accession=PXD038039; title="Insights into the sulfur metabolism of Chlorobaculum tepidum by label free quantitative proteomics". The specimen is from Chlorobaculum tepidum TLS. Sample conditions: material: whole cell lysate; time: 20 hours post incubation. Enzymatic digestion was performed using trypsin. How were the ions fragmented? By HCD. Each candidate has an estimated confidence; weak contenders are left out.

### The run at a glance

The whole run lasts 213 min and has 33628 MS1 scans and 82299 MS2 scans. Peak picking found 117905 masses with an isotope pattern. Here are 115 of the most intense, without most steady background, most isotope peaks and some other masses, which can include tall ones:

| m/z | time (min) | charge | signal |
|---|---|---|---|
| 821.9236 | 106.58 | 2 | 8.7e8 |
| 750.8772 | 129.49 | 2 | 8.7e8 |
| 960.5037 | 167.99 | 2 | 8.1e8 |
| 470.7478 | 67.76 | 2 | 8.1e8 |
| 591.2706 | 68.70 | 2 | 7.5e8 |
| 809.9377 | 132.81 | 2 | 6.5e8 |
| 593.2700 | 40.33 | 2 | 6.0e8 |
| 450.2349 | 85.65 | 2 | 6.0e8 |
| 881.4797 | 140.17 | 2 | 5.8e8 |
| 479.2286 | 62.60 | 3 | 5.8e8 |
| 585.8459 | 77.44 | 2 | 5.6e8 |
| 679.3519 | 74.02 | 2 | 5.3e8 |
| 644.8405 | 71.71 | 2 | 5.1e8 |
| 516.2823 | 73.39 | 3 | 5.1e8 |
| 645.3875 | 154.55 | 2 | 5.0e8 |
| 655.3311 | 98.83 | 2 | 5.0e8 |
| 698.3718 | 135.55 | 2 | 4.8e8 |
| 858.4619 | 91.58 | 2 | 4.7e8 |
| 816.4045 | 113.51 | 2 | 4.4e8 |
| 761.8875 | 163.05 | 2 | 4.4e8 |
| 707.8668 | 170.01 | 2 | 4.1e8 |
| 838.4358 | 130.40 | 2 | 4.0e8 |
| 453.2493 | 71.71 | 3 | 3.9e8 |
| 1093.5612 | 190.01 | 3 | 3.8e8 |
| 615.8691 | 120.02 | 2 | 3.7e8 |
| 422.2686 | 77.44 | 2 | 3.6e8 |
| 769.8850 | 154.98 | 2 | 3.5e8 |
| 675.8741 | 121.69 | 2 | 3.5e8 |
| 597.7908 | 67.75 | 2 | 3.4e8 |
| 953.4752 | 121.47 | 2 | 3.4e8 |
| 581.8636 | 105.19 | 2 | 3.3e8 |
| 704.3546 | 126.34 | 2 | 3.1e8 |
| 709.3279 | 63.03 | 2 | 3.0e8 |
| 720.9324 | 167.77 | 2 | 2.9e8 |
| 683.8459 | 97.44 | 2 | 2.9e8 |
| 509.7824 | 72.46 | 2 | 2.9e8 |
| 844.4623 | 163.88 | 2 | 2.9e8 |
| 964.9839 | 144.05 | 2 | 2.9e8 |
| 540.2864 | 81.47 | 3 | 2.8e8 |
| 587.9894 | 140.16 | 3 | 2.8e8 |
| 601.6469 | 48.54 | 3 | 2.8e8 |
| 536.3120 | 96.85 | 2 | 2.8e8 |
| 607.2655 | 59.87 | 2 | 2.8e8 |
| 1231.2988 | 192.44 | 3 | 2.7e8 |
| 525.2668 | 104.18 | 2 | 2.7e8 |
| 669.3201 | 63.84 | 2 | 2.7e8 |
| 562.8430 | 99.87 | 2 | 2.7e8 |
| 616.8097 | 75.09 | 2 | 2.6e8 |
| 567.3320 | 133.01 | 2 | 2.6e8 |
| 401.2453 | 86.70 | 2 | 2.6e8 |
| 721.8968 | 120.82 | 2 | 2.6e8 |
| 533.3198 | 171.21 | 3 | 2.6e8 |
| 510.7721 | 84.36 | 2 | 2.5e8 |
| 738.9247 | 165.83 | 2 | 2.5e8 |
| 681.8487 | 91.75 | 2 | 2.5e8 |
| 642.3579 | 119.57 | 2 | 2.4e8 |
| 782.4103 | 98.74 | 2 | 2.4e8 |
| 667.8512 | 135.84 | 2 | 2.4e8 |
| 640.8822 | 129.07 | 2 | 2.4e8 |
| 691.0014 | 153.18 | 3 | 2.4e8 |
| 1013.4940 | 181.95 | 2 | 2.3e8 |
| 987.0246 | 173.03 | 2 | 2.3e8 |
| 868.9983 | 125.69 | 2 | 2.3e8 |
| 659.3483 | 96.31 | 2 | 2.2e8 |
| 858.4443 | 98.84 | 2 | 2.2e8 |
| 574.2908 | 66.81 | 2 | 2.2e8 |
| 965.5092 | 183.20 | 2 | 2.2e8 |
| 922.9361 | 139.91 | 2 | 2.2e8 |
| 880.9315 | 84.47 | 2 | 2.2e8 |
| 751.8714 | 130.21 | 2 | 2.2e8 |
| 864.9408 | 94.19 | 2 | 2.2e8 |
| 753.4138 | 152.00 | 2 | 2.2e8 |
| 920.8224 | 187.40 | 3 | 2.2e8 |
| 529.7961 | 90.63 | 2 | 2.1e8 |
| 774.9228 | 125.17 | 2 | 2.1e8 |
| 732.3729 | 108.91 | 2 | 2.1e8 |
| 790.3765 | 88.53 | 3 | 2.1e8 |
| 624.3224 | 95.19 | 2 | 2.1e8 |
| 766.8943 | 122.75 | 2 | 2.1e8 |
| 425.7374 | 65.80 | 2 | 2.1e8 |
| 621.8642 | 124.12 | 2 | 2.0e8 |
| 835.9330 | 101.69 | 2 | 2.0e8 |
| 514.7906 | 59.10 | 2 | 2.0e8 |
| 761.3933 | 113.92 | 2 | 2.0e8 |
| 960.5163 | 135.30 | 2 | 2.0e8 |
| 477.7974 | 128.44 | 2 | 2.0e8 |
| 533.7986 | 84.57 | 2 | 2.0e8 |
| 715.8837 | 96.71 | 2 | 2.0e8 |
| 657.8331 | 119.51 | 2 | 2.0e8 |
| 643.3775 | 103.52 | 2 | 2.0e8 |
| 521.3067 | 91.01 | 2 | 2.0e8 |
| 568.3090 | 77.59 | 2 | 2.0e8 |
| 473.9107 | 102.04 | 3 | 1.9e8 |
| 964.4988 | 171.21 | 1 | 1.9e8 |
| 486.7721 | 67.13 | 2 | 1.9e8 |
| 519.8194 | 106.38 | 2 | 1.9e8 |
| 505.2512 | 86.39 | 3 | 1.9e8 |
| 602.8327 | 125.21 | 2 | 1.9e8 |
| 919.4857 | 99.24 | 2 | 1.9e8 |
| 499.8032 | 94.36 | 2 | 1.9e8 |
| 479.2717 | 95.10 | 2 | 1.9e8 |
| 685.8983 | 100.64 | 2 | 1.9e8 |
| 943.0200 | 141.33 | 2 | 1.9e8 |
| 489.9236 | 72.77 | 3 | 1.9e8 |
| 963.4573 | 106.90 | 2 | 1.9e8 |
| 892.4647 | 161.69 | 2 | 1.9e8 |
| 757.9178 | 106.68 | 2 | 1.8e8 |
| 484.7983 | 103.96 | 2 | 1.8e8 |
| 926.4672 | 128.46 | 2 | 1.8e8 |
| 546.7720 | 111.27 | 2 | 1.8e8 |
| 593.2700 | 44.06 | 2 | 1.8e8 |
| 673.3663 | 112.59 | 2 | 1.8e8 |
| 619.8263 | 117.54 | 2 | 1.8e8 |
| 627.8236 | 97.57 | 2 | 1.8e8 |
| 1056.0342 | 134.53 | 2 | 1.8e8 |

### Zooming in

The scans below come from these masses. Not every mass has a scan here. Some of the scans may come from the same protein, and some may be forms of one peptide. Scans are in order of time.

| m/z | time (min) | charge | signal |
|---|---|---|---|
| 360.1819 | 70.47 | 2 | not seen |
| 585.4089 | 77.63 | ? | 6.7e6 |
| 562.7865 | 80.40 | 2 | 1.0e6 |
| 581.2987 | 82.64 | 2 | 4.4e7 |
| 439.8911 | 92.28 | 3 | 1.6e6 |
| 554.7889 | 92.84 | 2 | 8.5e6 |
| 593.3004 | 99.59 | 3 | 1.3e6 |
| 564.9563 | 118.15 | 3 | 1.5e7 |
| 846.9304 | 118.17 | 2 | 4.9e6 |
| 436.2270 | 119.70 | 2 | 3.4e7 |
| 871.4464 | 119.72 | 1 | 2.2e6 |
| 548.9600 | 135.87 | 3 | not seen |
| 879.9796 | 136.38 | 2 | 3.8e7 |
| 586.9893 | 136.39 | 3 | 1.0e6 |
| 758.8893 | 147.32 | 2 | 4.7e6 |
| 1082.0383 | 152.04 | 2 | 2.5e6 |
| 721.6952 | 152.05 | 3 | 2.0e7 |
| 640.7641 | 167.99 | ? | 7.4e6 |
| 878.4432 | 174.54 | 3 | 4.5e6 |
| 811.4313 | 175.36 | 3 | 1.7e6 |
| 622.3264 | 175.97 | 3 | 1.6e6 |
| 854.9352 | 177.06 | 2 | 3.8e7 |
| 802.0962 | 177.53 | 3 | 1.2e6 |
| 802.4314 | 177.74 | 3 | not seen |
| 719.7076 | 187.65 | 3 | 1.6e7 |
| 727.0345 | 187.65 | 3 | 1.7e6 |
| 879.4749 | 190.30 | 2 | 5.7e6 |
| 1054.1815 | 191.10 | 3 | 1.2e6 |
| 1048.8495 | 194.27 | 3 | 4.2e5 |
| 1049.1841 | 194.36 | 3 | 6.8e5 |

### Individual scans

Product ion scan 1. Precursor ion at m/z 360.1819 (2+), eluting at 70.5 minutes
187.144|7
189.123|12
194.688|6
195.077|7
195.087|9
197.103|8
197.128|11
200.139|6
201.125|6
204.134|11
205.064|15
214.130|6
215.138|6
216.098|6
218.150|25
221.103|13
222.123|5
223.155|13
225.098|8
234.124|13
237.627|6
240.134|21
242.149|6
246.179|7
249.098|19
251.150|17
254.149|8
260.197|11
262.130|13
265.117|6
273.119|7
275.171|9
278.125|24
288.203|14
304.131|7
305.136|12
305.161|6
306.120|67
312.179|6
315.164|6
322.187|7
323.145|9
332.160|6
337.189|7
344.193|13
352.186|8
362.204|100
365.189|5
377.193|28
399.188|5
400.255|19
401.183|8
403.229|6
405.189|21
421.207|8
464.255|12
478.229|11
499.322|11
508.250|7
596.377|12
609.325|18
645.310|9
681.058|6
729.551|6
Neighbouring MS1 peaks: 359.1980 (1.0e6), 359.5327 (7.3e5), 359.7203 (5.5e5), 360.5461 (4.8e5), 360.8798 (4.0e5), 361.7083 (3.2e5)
Ion assignments: none
Possible sequences: no peptide assigned

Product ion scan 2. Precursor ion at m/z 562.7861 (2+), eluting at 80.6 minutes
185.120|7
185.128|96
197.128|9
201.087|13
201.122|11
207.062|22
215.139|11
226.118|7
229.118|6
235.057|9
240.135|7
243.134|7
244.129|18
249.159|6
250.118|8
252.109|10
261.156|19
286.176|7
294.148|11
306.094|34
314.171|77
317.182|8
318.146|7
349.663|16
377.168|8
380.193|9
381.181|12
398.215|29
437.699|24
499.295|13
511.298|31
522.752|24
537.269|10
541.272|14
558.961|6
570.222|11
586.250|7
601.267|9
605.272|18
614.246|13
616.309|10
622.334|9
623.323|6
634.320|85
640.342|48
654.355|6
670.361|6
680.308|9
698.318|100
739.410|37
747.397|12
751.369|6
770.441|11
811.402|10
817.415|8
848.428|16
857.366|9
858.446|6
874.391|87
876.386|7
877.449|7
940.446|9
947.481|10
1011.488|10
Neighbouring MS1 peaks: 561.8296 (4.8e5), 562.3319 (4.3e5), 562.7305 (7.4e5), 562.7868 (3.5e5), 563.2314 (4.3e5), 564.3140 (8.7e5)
Ion assignments: 294.148 y2 +M(ox)K, 381.181 y3 +S, 601.267 y5 +GY, 698.318 y6 +P, 349.663 y6^2, 811.402 y7 +L, 940.446 y8 +E, 1011.488 y9 +A, 185.128 b2 +IA, 314.171 b3 +E, 317.182 y3-CH4SO, 537.269 y5-CH4SO, 634.320 y6-CH4SO, 680.308 y6-H2O, 947.481 y9-CH4SO, 286.176 a3, 318.146 int PGY
Possible sequences:
1. IAELPGYSM(ox)K [99%]

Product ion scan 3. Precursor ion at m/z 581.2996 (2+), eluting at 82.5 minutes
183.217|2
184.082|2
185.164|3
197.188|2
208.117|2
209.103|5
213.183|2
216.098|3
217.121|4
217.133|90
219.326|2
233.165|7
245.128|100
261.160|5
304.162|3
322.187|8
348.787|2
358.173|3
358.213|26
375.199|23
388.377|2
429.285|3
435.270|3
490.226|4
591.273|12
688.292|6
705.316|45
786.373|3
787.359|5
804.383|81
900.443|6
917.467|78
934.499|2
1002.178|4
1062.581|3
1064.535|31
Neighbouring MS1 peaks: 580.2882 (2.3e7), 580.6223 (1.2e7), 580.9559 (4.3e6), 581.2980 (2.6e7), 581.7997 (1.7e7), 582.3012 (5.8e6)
Ion assignments: 304.162 y2 +ER, 375.199 y3 +A, 490.226 y4 +D, 591.273 y5 +T, 705.316 y6 +N, 804.383 y7 +V, 917.467 y8 +I, 1064.535 y9 +F, 245.128 b2 +PF, 358.213 b3 +I, 358.173 y3-NH3, 688.292 y6-NH3, 786.373 y7-H2O, 787.359 y7-NH3, 900.443 y8-NH3, 217.133 a2, 216.098 int NT, 233.165 int FI-CO, 261.160 int FI
Possible sequences:
1. PFIVNTDAER [99%]

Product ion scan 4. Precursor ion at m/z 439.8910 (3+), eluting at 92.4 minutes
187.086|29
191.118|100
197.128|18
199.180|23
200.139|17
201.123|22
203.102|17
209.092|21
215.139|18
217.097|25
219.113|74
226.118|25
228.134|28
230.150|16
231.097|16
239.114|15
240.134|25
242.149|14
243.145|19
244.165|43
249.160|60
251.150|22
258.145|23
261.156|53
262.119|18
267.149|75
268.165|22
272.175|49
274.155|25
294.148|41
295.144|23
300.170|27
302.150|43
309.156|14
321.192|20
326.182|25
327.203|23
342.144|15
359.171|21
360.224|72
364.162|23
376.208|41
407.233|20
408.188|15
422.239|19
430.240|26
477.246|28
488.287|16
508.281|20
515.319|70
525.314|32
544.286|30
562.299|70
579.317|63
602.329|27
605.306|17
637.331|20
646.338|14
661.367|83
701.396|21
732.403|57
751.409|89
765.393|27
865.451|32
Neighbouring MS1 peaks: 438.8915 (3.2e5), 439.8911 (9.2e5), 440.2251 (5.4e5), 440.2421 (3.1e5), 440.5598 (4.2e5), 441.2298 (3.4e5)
Ion assignments: 525.314 y4, 751.409 y6 +PE, 376.208 y6^2, 865.451 y7 +N, 258.145 y2-NH3, 508.281 y4-NH3, 637.331 y5-NH3
Possible sequences:
1. SAFFNPEHLQK [90%]

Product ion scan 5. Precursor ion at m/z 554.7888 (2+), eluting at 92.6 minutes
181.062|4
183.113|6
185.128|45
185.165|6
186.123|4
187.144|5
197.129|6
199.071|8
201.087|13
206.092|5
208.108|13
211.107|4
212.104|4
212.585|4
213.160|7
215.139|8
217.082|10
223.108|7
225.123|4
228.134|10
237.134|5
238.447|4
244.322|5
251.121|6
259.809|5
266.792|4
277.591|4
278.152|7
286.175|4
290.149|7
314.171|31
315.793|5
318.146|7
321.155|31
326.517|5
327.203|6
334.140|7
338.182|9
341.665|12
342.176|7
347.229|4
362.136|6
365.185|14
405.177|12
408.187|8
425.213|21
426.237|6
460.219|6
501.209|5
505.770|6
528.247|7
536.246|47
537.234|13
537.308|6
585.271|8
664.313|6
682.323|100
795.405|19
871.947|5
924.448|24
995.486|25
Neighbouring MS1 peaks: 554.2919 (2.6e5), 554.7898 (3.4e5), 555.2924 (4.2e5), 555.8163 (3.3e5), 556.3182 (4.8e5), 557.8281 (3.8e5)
Compared with scan 2, the neutral mass is about 15.99 Da lighter. Recurring here: scan 2's b2 and b3. Moved by the same mass, divided by the ion's charge: scan 2's y2 to 278.152, y3 to 365.185, y5 to 585.271, y6 to 682.323, y6^2 to 341.665.
Ion assignments: 278.152 y2 +MK, 365.185 y3 +S, 528.247 y4 +Y, 585.271 y5 +G, 682.323 y6 +P, 341.665 y6^2, 795.405 y7 +L, 924.448 y8 +E, 995.486 y9 +A, 185.128 b2 +IA, 314.171 b3 +E, 664.313 y6-H2O, 286.175 a3, 201.087 int AE, 318.146 int PGY, 405.177 int PGYS
Possible sequences:
1. IAELPGYSMK [99%]

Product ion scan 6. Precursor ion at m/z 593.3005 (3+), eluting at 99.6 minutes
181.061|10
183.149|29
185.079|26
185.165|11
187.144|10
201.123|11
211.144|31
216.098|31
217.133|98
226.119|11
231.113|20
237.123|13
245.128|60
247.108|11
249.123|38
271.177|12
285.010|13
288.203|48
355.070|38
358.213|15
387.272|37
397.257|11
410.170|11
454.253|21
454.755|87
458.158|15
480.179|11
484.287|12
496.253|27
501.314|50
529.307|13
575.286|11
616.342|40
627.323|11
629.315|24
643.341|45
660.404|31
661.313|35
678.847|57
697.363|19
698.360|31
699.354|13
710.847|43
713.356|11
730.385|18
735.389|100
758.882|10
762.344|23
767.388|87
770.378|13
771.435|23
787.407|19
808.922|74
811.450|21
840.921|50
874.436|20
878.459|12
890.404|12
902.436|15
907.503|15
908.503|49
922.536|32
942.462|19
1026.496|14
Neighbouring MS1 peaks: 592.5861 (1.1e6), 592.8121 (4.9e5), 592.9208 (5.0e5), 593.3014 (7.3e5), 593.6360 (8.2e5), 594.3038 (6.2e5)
Ion assignments: 288.203 y2 +LR, 496.253 y8^2, 661.313 y11^2 +NTD, 710.847 y12^2 +V, 767.388 y13^2 +I, 840.921 y14^2 +F, 245.128 b2 +PF, 358.213 b3 +I, 271.177 y2-NH3, 629.315 y11-CH4SO^2, 678.847 y12-CH4SO^2, 735.389 y13-CH4SO^2, 758.882 y13-NH3^2, 808.922 y14-CH4SO^2, 770.378 b7-NH3, 217.133 a2
Possible sequences:
1. PFIVNTDAERAEM(ox)LR [90%]

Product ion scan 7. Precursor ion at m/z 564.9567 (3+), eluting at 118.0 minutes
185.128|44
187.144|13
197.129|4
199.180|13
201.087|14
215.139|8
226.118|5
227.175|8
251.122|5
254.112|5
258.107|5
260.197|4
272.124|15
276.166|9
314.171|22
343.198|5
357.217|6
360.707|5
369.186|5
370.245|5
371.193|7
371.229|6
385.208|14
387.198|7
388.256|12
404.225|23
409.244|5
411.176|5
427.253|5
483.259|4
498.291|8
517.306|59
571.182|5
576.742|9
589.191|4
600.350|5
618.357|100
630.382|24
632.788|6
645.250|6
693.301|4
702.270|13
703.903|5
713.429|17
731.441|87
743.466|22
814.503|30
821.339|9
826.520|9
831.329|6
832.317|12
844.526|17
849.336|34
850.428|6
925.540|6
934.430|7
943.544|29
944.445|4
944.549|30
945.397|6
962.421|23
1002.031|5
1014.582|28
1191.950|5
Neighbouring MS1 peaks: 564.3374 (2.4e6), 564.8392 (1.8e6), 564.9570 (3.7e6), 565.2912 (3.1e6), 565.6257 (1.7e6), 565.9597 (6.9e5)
Ion assignments: 276.166 y2 +TR, 404.225 y3 +Q, 517.306 y4 +L, 618.357 y5 +T, 731.441 y6 +L, 844.526 y7 +I, 645.250 b6, 702.270 b7 +G, 849.336 b8 +F, 962.421 b9 +I, 387.198 y3-NH3, 600.350 y5-H2O, 713.429 y6-H2O, 357.217 y6-H2O^2, 826.520 y7-H2O, 226.118 b2-H2O, 831.329 b8-H2O, 832.317 b8-NH3, 945.397 b9-NH3, 821.339 a8, 934.430 a9, 187.144 int LT-CO, 197.129 int LT-H2O, 199.180 int IL-CO, 215.139 int LT, 227.175 int IL, 343.198 int TLQ
Possible sequences:
1. DKDGNDGFILTLQTR [99%]
Apparently also in the isolation window: IAEALIEQLK (2+), giving 185.128 b2, 260.197 y2, 314.171 b3, 385.208 b4, 388.256 y3, 498.291 b5, 630.382 y5, 743.466 y6, 814.503 y7, 943.544 y8, 1014.582 y9

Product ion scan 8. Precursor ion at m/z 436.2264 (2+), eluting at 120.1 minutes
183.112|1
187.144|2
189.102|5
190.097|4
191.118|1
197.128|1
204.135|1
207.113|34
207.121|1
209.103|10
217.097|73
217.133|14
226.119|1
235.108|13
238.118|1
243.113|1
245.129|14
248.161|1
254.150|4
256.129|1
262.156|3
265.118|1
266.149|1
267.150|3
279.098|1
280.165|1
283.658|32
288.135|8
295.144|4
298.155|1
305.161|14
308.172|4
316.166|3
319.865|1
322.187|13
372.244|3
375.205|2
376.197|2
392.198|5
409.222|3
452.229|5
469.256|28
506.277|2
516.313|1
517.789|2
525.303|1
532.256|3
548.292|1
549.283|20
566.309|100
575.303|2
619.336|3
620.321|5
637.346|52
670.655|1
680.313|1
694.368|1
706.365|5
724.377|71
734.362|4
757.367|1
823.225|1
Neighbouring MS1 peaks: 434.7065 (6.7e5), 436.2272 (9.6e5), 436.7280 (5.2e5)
Ion assignments: 322.187 y2 +FR, 469.256 y3 +F, 566.309 y4 +P, 283.658 y4^2, 637.346 y5 +A, 724.377 y6 +S, 235.108 b2 +FS, 305.161 y2-NH3, 452.229 y3-NH3, 549.283 y4-NH3, 620.321 y5-NH3, 706.365 y6-H2O, 217.097 b2-H2O, 288.135 b3-H2O, 532.256 b5-H2O, 207.113 a2, 217.133 int PF-CO, 238.118 int SAP-H2O, 245.129 int PF, 256.129 int SAP, 267.150 int FF-CO, 295.144 int FF, 316.166 int APF, 392.198 int PFF
Possible sequences:
1. FSAPFFR [99%]

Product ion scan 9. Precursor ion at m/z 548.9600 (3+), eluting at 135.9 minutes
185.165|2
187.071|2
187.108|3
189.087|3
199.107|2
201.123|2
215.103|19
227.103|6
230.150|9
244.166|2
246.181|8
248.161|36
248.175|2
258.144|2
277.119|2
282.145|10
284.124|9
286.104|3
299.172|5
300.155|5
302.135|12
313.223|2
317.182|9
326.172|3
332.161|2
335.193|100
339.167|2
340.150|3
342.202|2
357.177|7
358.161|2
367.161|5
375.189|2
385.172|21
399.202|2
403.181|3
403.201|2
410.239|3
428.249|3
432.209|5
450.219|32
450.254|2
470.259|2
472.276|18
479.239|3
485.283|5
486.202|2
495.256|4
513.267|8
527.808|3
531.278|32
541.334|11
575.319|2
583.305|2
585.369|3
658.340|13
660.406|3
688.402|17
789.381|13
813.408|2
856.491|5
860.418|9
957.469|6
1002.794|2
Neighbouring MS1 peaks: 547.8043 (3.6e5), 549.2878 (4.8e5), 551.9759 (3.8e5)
Ion assignments: 246.181 y2 +VK, 472.276 y4 +PE, 658.340 y6 +GE, 789.381 y7 +M, 860.418 y8 +A, 957.469 y9 +P, 479.239 y9^2, 313.223 b3 +KAL, 428.249 b4 +D, 541.334 b5 +L, 688.402 b6 +F, 856.491 b8 +PA, 583.305 y5-H2O, 410.239 b4-H2O, 660.406 a6, 284.124 int GEP, 300.155 int ALD, 326.172 int PEV, 342.202 int LDL, 486.202 int PAMGE
Possible sequences:
1. KALDLFPAMGEPEVK [99%]

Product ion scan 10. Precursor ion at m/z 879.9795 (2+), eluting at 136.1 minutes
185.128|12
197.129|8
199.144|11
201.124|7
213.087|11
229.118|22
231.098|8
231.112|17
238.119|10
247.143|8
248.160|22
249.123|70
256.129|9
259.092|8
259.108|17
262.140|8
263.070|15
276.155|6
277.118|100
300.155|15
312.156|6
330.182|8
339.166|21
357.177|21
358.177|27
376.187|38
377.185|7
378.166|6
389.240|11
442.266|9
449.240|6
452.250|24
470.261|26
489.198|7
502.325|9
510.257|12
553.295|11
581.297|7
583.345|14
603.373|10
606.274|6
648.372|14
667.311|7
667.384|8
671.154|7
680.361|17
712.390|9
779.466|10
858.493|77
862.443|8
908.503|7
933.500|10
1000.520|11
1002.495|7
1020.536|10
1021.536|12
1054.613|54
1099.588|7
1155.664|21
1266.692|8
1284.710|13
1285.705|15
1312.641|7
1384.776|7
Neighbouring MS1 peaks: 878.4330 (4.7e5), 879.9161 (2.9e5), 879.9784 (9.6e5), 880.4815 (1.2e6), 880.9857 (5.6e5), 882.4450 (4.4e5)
Ion assignments: 276.155 y2 +EK, 389.240 y3 +I, 502.325 y4 +I, 603.373 y5 +T, 858.493 y8 +PSA, 1054.613 y10 +PV, 1155.664 y11 +T, 1284.710 y12 +E, 277.118 b2 +EF, 376.187 b3 +V, 1266.692 y12-H2O, 259.108 b2-H2O, 358.177 b3-H2O, 249.123 a2, 197.129 int PV, 199.144 int VV, 201.124 int VE-CO, 213.087 int ET-H2O, 229.118 int VE, 231.098 int ET, 238.119 int PSA-H2O, 247.143 int FV, 256.129 int PSA, 357.177 int PSAT, 452.250 int PVPSA, 470.261 int PSATI, 553.295 int PVPSAT, 583.345 int PSATII, 1285.705 y12+i
Possible sequences:
1. EFVVETPVPSATIIEK [99%]
Apparently also in the isolation window: ALDM(ox)YESGPVGLFDTK (2+), giving 185.128 b2, 248.160 y2, 300.155 b3, 510.257 y4, 680.361 y6, 933.500 y9, 1020.536 y10, 1312.641 y12

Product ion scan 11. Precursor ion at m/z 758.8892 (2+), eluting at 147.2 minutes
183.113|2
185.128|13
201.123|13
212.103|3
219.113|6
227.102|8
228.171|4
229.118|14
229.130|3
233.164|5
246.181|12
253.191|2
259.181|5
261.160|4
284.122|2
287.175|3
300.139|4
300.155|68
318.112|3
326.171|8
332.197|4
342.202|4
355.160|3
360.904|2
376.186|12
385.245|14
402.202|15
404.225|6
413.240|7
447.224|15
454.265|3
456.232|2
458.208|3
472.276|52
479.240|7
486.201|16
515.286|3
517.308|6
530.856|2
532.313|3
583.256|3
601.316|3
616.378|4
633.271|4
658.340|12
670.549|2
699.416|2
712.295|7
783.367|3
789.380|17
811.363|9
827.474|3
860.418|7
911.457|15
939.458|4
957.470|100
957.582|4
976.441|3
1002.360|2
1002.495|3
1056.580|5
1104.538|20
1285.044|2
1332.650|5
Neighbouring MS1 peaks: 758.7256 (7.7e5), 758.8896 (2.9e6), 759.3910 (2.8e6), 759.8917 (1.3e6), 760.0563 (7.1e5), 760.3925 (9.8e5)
Compared with scan 9, the neutral mass is about 128.09 Da lighter. Recurring here: scan 9's y2, y4, y6, y7, y8, y9 and y9^2. Shifted by that mass: scan 9's b3 to 185.128 (b2 here), b4 to 300.155 (b3 here), b5 to 413.240 (b4 here).
Ion assignments: 246.181 y2 +VK, 472.276 y4 +PE, 601.316 y5 +E, 658.340 y6 +G, 789.380 y7 +M, 860.418 y8 +A, 957.470 y9 +P, 479.240 y9^2, 1104.538 y10 +F, 1332.650 y12 +DL, 185.128 b2 +AL, 300.155 b3 +D, 413.240 b4 +L, 228.171 y2-H2O, 454.265 y4-H2O, 939.458 y9-H2O, 385.245 a4, 201.123 int LD-CO, 227.102 int EP, 229.118 int LD, 233.164 int LF-CO, 261.160 int LF, 284.122 int GEP, 300.139 int PAM, 318.112 int MGE, 326.171 int PEV, 342.202 int LDL, 376.186 int DLF, 486.201 int PAMGE, 583.256 int PAMGEP
Possible sequences:
1. ALDLFPAMGEPEVK [99%]
Apparently also in the isolation window: RPDLNSIDLEGATQM(ox)VIGTAR (3+), giving 404.225 y4, 517.308 y5, 616.378 y6, 911.457 b8

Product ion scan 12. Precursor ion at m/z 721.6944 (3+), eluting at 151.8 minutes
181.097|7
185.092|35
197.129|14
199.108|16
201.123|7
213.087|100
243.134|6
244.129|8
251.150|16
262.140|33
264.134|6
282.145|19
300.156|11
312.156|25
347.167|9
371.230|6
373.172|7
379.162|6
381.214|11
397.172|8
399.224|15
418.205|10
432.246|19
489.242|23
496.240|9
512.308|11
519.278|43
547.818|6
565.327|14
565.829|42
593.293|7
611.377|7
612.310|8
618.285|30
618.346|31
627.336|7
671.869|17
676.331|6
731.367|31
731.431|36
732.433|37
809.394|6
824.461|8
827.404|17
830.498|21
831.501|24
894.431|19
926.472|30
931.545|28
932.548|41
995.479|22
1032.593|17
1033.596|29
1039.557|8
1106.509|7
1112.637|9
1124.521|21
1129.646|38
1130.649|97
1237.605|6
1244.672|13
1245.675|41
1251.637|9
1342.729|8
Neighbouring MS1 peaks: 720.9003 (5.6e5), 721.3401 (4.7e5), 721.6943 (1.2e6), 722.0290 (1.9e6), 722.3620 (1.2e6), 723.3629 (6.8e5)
Ion assignments: 347.167 y3 +GDR, 418.205 y4 +A, 489.242 y5 +A, 618.285 y6 +E, 731.367 y7 +L, 894.431 y8 +Y, 995.479 y9 +T, 1124.521 y10 +E, 1237.605 y11 +L, 251.150 b2 +LH, 612.310 b5 +PYT, 827.404 b7 +SQ, 926.472 b8 +V, 1039.557 b9 +L, 1106.509 y10-H2O, 809.394 b7-H2O, 1251.637 b11-H2O, 676.331 int PYTSQV
Possible sequences:
1. LHPYTSQVLETYLEAAGDR [99%]

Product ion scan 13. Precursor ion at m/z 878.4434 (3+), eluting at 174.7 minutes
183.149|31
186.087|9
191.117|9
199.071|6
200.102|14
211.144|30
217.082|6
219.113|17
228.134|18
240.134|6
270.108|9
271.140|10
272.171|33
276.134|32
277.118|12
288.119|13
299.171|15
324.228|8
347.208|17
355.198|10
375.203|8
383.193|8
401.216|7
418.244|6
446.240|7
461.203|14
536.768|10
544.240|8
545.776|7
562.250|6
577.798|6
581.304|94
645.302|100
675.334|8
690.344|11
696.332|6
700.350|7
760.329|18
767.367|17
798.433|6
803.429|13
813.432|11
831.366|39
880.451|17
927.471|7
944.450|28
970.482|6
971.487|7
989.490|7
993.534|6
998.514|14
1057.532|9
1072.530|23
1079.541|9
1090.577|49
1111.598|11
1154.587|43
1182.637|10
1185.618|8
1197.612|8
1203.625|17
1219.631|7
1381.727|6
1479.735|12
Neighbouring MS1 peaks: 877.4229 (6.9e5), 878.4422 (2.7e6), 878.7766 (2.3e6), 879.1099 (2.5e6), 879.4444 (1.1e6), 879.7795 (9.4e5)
Ion assignments: 276.134 y5^2, 798.433 b16-NH3^2
Possible sequences:
1. ALAGRGIGILM(ox)ATHHPDHAFM(ox)AASR [50%]
2. LDQWMTGIDFKTGLGSGSTKFDTK [15%]
The evidence is split between these peptides.

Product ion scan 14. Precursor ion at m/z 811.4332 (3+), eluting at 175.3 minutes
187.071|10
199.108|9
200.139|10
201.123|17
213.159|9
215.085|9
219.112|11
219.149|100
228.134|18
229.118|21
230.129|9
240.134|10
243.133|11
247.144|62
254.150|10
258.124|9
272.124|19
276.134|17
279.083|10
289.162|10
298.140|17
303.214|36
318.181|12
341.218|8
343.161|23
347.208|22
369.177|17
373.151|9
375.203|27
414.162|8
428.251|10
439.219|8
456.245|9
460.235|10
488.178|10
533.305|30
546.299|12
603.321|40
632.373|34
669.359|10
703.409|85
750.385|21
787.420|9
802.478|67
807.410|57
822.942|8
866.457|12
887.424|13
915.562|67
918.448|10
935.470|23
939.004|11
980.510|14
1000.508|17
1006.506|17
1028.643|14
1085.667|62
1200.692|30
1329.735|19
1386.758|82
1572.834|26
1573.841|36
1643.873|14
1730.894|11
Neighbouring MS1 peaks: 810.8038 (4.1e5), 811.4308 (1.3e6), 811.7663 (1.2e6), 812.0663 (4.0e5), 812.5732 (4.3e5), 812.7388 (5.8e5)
Ion assignments: 303.214 y2 +KR, 533.305 y4 +TE, 632.373 y5 +V, 703.409 y6 +A, 802.478 y7 +V, 915.562 y8 +L, 1028.643 y9 +L, 1085.667 y10 +G, 1200.692 y11 +D, 1329.735 y12 +E, 1386.758 y13 +G, 1572.834 y14 +W, 1643.873 y15 +A, 1730.894 y16 +S, 247.144 b2 +VF, 318.181 b3 +A, 375.203 b4 +G, 219.149 a2, 347.208 a4, 187.071 int GE, 201.123 int LS, 213.159 int LV, 219.112 int FA, 228.134 int AGV, 229.118 int DL, 230.129 int AW-CO, 258.124 int AW, 272.124 int GVD, 276.134 int FAG, 343.161 int AGVD, 373.151 int WGE, 488.178 int WGED, 1573.841 y14+i
Possible sequences:
1. VFAGVDLSAWGEDGLLVAVTEKR [99%]

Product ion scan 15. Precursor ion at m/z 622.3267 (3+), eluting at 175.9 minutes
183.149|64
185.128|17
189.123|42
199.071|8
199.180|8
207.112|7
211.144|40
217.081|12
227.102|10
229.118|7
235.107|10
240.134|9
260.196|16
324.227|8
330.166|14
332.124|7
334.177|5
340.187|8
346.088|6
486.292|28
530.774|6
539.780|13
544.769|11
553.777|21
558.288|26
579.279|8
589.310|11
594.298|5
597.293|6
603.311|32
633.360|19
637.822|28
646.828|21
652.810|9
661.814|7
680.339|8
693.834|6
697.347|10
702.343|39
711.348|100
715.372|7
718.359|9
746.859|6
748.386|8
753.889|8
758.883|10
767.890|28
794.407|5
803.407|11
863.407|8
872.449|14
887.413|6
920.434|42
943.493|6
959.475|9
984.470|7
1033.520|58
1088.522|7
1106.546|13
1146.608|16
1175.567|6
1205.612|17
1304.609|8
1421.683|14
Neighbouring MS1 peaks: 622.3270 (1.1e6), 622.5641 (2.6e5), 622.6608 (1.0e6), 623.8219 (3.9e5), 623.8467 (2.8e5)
Ion assignments: 189.123 y2 +LG, 872.449 b7, 959.475 b8 +S, 1106.546 b9 +F, 553.777 b9^2, 1205.612 b10 +V, 603.311 b10^2, 646.828 b11^2 +S, 1421.683 b12 +E, 711.348 b12^2, 767.890 b13^2 +L, 803.407 b14^2 +A, 544.769 b9-H2O^2, 637.822 b11-H2O^2, 702.343 b12-H2O^2, 758.883 b13-H2O^2, 794.407 b14-H2O^2, 185.128 int LA, 199.071 int SE-H2O, 207.112 int SF-CO, 217.081 int SE, 229.118 int LD, 235.107 int SF, 330.166 int SEL, 334.177 int SFV
Possible sequences:
1. RTKEELDSFVSELAALG [99%]

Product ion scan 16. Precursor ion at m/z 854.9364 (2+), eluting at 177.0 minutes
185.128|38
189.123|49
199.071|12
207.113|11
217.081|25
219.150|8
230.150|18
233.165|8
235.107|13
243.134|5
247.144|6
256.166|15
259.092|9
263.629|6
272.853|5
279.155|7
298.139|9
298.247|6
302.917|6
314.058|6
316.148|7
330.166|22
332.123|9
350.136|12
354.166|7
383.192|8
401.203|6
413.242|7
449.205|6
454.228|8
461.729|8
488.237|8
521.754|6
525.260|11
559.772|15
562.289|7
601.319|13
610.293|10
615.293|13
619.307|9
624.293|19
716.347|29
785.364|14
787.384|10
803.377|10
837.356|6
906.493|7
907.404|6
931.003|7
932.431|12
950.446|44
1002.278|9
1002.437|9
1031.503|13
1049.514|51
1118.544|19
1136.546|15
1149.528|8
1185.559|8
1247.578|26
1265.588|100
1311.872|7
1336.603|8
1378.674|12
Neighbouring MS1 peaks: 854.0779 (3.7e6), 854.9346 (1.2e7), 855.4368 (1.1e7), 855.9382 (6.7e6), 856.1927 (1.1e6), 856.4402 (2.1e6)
Against scan 15, this peptide measures about 156.10 Da lighter. The peaks in common include scan 15's y2. Shifted by that mass, divided by the ion's charge: scan 15's b7 to 716.347 (b6 here), b8 to 803.377 (b7 here), b9 to 950.446 (b8 here), b10 to 1049.514 (b9 here), b10^2 to 525.260 (b9^2 here).
Ion assignments: 189.123 y2 +LG, 906.493 y9, 230.150 b2 +TK, 488.237 b4 +EE, 601.319 b5 +L, 716.347 b6 +D, 803.377 b7 +S, 950.446 b8 +F, 1049.514 b9 +V, 525.260 b9^2, 1136.546 b10 +S, 1265.588 b11 +E, 1378.674 b12 +L, 785.364 b7-H2O, 932.431 b8-H2O, 1031.503 b9-H2O, 1118.544 b10-H2O, 559.772 b10-H2O^2, 1247.578 b11-H2O, 624.293 b11-H2O^2, 185.128 int LA, 199.071 int SE-H2O, 207.113 int SF-CO, 217.081 int SE, 219.150 int FV-CO, 235.107 int SF, 243.134 int EL, 247.144 int FV, 256.166 int LAA, 259.092 int EE, 298.139 int LDS-H2O, 316.148 int LDS, 330.166 int SEL, 332.123 int DSF-H2O, 350.136 int DSF, 401.203 int SELA, 449.205 int DSFV
Possible sequences:
1. TKEELDSFVSELAALG [99%]

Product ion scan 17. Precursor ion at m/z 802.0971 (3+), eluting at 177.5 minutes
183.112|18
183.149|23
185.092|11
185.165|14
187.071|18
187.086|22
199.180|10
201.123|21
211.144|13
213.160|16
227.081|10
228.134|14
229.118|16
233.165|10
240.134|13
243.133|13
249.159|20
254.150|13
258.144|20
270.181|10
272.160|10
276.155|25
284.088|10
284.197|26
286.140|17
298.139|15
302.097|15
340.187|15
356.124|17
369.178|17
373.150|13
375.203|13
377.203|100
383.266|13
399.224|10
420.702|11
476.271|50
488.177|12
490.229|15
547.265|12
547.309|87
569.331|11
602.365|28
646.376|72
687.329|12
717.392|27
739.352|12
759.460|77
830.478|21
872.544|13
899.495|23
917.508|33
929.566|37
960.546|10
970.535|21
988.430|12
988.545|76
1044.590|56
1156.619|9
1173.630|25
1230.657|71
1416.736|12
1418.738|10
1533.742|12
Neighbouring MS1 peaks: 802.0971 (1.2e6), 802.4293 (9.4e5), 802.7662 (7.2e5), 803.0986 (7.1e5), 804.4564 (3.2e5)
Ion assignments: 276.155 y2 +EK, 377.203 y3 +T, 476.271 y4 +V, 547.309 y5 +A, 646.376 y6 +V, 759.460 y7 +L, 872.544 y8 +L, 929.566 y9 +G, 1044.590 y10 +D, 1173.630 y11 +E, 1230.657 y12 +G, 1416.736 y13 +W, 602.365 b6, 717.392 b7 +D, 830.478 b8 +L, 917.508 b9 +S, 988.545 b10 +A, 258.144 y2-H2O, 211.144 b2-NH3, 899.495 b9-H2O, 970.535 b10-H2O, 1156.619 b11-H2O, 960.546 a10, 183.112 int LS-H2O, 185.165 int LV-CO, 187.071 int GE, 201.123 int LS, 213.160 int LV, 228.134 int AGV, 229.118 int DL, 254.150 int LSA-H2O, 270.181 int VAV, 272.160 int LSA, 284.088 int GED-H2O, 284.197 int GLL, 286.140 int DGL, 302.097 int GED, 373.150 int WGE, 375.203 int VFAG, 383.266 int GLLV, 399.224 int DGLL, 488.177 int WGED
Possible sequences:
1. KVFAGVDLSAWGEDGLLVAVTEK [99%]

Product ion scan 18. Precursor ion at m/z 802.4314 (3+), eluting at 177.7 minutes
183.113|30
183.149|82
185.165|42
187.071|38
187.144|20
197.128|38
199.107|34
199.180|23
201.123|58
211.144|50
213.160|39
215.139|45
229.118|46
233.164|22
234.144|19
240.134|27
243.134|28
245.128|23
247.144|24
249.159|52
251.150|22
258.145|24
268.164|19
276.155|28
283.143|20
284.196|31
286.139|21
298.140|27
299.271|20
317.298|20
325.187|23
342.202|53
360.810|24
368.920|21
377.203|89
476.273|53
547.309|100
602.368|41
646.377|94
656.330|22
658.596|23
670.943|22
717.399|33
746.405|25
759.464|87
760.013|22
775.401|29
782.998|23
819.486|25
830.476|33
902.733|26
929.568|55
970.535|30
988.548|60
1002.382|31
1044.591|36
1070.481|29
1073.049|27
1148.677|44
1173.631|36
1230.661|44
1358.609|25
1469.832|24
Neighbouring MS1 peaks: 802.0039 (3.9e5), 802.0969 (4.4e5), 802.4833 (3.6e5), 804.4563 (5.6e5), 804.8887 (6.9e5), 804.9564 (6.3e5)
Ion assignments: 276.155 y2 +EK, 377.203 y3 +T, 476.273 y4 +V, 547.309 y5 +A, 646.377 y6 +V, 759.464 y7 +L, 929.568 y9 +GL, 1044.591 y10 +D, 1173.631 y11 +E, 1230.661 y12 +G, 602.368 b6, 717.399 b7 +D, 830.476 b8 +L, 988.548 b10 +SA, 258.145 y2-H2O, 211.144 b2-NH3, 970.535 b10-H2O, 284.196 int GLL, 286.139 int DGL
Possible sequences:
1. KVFAGVDLSAWGEDGLLVAVTEK picked at isotope +1 [99%]

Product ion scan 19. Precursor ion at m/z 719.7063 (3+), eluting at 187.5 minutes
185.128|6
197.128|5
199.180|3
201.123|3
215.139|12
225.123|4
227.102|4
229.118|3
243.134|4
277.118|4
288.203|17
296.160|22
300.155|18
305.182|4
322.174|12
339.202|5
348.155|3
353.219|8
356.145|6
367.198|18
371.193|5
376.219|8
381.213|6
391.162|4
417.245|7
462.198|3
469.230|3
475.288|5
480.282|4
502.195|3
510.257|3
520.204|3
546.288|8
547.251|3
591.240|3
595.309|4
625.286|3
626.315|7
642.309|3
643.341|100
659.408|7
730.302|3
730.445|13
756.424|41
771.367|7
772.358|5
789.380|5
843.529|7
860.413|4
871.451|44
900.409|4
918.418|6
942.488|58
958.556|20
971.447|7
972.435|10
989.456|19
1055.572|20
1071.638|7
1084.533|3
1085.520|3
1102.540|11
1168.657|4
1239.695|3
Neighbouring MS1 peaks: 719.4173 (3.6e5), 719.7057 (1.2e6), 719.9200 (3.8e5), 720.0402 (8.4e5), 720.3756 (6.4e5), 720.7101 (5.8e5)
Ion assignments: 288.203 y2 +IR, 417.245 y3 +E, 546.288 y4 +E, 643.341 y5 +P, 322.174 y5^2, 756.424 y6 +I, 871.451 y7 +D, 942.488 y8 +A, 1055.572 y9 +I, 1168.657 y10 +L, 1239.695 y11 +A, 243.134 b2 +EI, 300.155 b3 +G, 642.309 b6 +VEN, 789.380 b7 +F, 918.418 b8 +E, 989.456 b9 +A, 1102.540 b10 +L, 626.315 y5-NH3, 225.123 b2-H2O, 381.213 b4-H2O, 510.257 b5-H2O, 625.286 b6-NH3, 771.367 b7-H2O, 900.409 b8-H2O, 971.447 b9-H2O, 972.435 b9-NH3, 1084.533 b10-H2O, 1085.520 b10-NH3, 215.139 a2, 185.128 int AL, 201.123 int VE-CO, 227.102 int PE, 229.118 int VE, 277.118 int FE, 348.155 int FEA, 356.145 int PEE, 391.162 int ENF, 462.198 int NFEA, 469.230 int IPEE, 520.204 int ENFE
Possible sequences:
1. EIGVENFEALIADIPEEIR [99%]

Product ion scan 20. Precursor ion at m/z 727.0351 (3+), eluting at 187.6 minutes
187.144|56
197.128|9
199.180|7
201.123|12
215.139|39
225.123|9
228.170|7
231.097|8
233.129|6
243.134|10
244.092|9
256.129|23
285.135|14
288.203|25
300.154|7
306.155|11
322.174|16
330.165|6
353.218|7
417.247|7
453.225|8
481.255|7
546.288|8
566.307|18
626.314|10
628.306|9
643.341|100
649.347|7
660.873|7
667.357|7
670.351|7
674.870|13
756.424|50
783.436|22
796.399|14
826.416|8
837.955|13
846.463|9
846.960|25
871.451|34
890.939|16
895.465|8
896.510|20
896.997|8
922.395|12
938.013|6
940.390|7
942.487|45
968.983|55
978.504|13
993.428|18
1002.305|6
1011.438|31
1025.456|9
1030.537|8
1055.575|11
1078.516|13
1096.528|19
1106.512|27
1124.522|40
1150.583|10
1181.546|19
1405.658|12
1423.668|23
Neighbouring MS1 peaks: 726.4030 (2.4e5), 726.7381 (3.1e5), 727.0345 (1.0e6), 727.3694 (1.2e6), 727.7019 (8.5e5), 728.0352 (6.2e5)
Against scan 19, the neutral mass is about 21.99 Da heavier. Shared peaks include scan 19's y3, y4, y5, y5^2, y6, y7, y8 and y9. Moved by the same mass: scan 19's b9 to 1011.438, b10 to 1124.522.
Ion assignments: 288.203 y2 +IR, 417.247 y3 +E, 546.288 y4 +E, 643.341 y5 +P, 322.174 y5^2, 756.424 y6 +I, 871.451 y7 +D, 942.487 y8 +A, 1055.575 y9 +I, 826.416 y14^2, 890.939 y15^2 +E, 968.983 y17^2 +GV, 243.134 b2 +EI, 300.154 b3 +G, 1011.438 b9, 1124.522 b10 +L, 1423.668 b13 +IAD, 626.314 y5-NH3, 225.123 b2-H2O, 922.395 b8-H2O, 993.428 b9-H2O, 1106.512 b10-H2O, 1405.658 b13-H2O, 215.139 a2, 1096.528 a10, 244.092 int EN
Possible sequences:
1. EIGVENFEALIADIPEEIR plus a sodium ion in place of a proton (+21.982 Da), site not determined [90%]

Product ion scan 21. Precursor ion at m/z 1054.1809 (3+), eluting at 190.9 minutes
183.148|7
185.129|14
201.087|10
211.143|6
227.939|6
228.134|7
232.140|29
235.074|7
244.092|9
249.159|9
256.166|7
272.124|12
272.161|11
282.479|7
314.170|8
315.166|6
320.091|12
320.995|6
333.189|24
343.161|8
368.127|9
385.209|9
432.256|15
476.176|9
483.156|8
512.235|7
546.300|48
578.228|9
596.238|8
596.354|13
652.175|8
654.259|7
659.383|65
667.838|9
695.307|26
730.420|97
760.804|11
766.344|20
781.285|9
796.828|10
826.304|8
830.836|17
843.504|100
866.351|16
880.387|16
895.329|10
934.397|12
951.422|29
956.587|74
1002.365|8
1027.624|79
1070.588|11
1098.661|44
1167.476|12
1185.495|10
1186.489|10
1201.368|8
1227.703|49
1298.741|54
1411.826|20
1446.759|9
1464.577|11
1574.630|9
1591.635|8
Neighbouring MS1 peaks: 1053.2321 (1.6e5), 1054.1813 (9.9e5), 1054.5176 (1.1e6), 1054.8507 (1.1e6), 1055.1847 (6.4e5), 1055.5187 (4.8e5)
Ion assignments: 232.140 y2 +GR, 333.189 y3 +T, 432.256 y4 +V, 546.300 y5 +N, 659.383 y6 +L, 730.420 y7 +A, 843.504 y8 +I, 956.587 y9 +L, 1027.624 y10 +A, 1098.661 y11 +A, 1227.703 y12 +E, 1298.741 y13 +A, 1411.826 y14 +L, 596.238 b5, 695.307 b6 +V, 766.344 b7 +A, 880.387 b8 +N, 951.422 b9 +A, 1185.495 b11 +SM(ox), 1591.635 b15, 578.228 b5-H2O, 934.397 b9-NH3, 1167.476 b11-H2O, 249.159 a2, 185.129 int AL, 201.087 int AE, 228.134 int LN, 235.074 int SM(ox), 244.092 int DGA, 256.166 int ALA, 272.124 int AEA, 272.161 int SAL, 314.170 int LAE, 315.166 int NVT, 320.091 int GM(ox)D, 343.161 int AEAA, 368.127 int YGM(ox), 385.209 int ALAE, 483.156 int YGM(ox)D, 1186.489 b11+i
Possible sequences:
1. LYGM(ox)DVANASM(ox)YDGASALAEAALIALNVTGR [99%]

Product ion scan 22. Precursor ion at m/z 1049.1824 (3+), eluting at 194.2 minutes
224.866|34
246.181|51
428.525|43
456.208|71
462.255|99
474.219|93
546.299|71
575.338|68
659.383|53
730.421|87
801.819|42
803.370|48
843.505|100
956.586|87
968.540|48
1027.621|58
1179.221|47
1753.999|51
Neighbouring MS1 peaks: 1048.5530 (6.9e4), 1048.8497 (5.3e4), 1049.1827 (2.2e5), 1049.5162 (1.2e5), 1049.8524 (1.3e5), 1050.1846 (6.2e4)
Ion assignments: 546.299 y5, 659.383 y6 +L, 730.421 y7 +A, 843.505 y8 +I, 956.586 y9 +L, 1027.621 y10 +A
Possible sequences:
1. LYGM(ox)DVANASMYDGASALAEAALIALNVTGR picked at isotope +1 [30%]
2. LYGMDVANASM(ox)YDGASALAEAALIALNVTGR picked at isotope +1 [25%]
Same sequence; the site is what is uncertain.

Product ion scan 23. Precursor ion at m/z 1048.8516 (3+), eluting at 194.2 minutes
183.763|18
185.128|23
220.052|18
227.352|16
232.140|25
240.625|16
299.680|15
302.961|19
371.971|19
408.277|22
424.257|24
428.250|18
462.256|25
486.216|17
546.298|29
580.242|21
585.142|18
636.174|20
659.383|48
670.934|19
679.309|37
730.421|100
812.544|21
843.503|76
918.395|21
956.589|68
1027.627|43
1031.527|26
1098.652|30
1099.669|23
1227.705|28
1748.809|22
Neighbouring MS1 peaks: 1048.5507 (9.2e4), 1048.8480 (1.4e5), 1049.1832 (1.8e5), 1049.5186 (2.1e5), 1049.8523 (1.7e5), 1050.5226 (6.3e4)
Relative to scan 21, the neutral mass is about 15.99 Da lighter. Shared peaks include scan 21's y2, y5, y6, y7, y8, y9, y10 and y12. Shifted by that mass: scan 21's b5 to 580.242, b6 to 679.309.
Ion assignments: 232.140 y2 +GR, 546.298 y5 +NVT, 659.383 y6 +L, 730.421 y7 +A, 843.503 y8 +I, 956.589 y9 +L, 1027.627 y10 +A, 1227.705 y12 +EA, 580.242 b5, 679.309 b6 +V, 918.395 b9-NH3, 185.128 int AL, 428.250 int LNVT
Possible sequences:
1. LYGMDVANASM(ox)YDGASALAEAALIALNVTGR [90%]

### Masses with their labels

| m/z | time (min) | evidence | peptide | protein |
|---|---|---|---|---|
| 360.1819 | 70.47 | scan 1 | unlabelled | - |
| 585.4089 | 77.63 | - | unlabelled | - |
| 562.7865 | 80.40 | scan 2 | IAELPGYSM(ox)K | gcvPA |
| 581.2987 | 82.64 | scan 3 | PFIVNTDAER | gcvPA |
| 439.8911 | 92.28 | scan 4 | SAFFNPEHLQK | dedA |
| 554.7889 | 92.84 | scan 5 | IAELPGYSMK | gcvPA |
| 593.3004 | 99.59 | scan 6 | PFIVNTDAERAEM(ox)LR | gcvPA |
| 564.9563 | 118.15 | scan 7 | DKDGNDGFILTLQTR | gcvPA |
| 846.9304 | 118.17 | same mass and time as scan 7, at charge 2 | DKDGNDGFILTLQTR | gcvPA |
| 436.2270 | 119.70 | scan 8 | FSAPFFR | gcvPA |
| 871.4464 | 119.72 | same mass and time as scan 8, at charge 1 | FSAPFFR | gcvPA |
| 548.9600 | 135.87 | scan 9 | KALDLFPAMGEPEVK | gcvPA |
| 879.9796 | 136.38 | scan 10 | EFVVETPVPSATIIEK | gcvPA |
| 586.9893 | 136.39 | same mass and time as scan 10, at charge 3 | EFVVETPVPSATIIEK | gcvPA |
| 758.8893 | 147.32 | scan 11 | ALDLFPAMGEPEVK | gcvPA |
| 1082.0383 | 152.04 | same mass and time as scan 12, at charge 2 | LHPYTSQVLETYLEAAGDR | gcvPA |
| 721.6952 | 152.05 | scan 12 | LHPYTSQVLETYLEAAGDR | gcvPA |
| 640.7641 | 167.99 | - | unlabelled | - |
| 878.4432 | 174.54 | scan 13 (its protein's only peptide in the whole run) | ALAGRGIGILM(ox)ATHHPDHAFM(ox)AASR (only a guess) | fecE, if the peptide is right (rests on one peptide) |
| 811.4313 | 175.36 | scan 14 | VFAGVDLSAWGEDGLLVAVTEKR | gcvPA |
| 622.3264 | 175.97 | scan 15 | RTKEELDSFVSELAALG | gcvPA |
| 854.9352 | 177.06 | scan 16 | TKEELDSFVSELAALG | gcvPA |
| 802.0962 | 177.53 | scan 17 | KVFAGVDLSAWGEDGLLVAVTEK | gcvPA |
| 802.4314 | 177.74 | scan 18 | KVFAGVDLSAWGEDGLLVAVTEK picked at isotope +1 | gcvPA |
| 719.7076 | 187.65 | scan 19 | EIGVENFEALIADIPEEIR | gcvPA |
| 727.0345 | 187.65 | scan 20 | EIGVENFEALIADIPEEIR, carrying a sodium ion in place of a proton (+21.982 Da) at an undetermined site | gcvPA |
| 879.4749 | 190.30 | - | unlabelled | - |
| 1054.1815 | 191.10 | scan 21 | LYGM(ox)DVANASM(ox)YDGASALAEAALIALNVTGR | gcvPA |
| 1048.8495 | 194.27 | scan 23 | LYGMDVANASM(ox)YDGASALAEAALIALNVTGR | gcvPA |
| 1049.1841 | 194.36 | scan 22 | LYGM(ox)DVANASMYDGASALAEAALIALNVTGR picked at isotope +1 (only a guess) | gcvPA, if the peptide is right |

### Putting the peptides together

- Scans 2, 3, 5, 6, 7, 8, 9, 10, 11, 12, 14, 15, 16, 17, 18, 19, 20, 21 and 23: 15 peptides of Probable glycine dehydrogenase (decarboxylating) subunit 1 (gcvPA, Q8KC05). These scans cover residues 2-35, 38-52, 123-153, 162-180, 300-314, 368-400 and 405-444 of its 444 residues. Scan 22 may belong here too.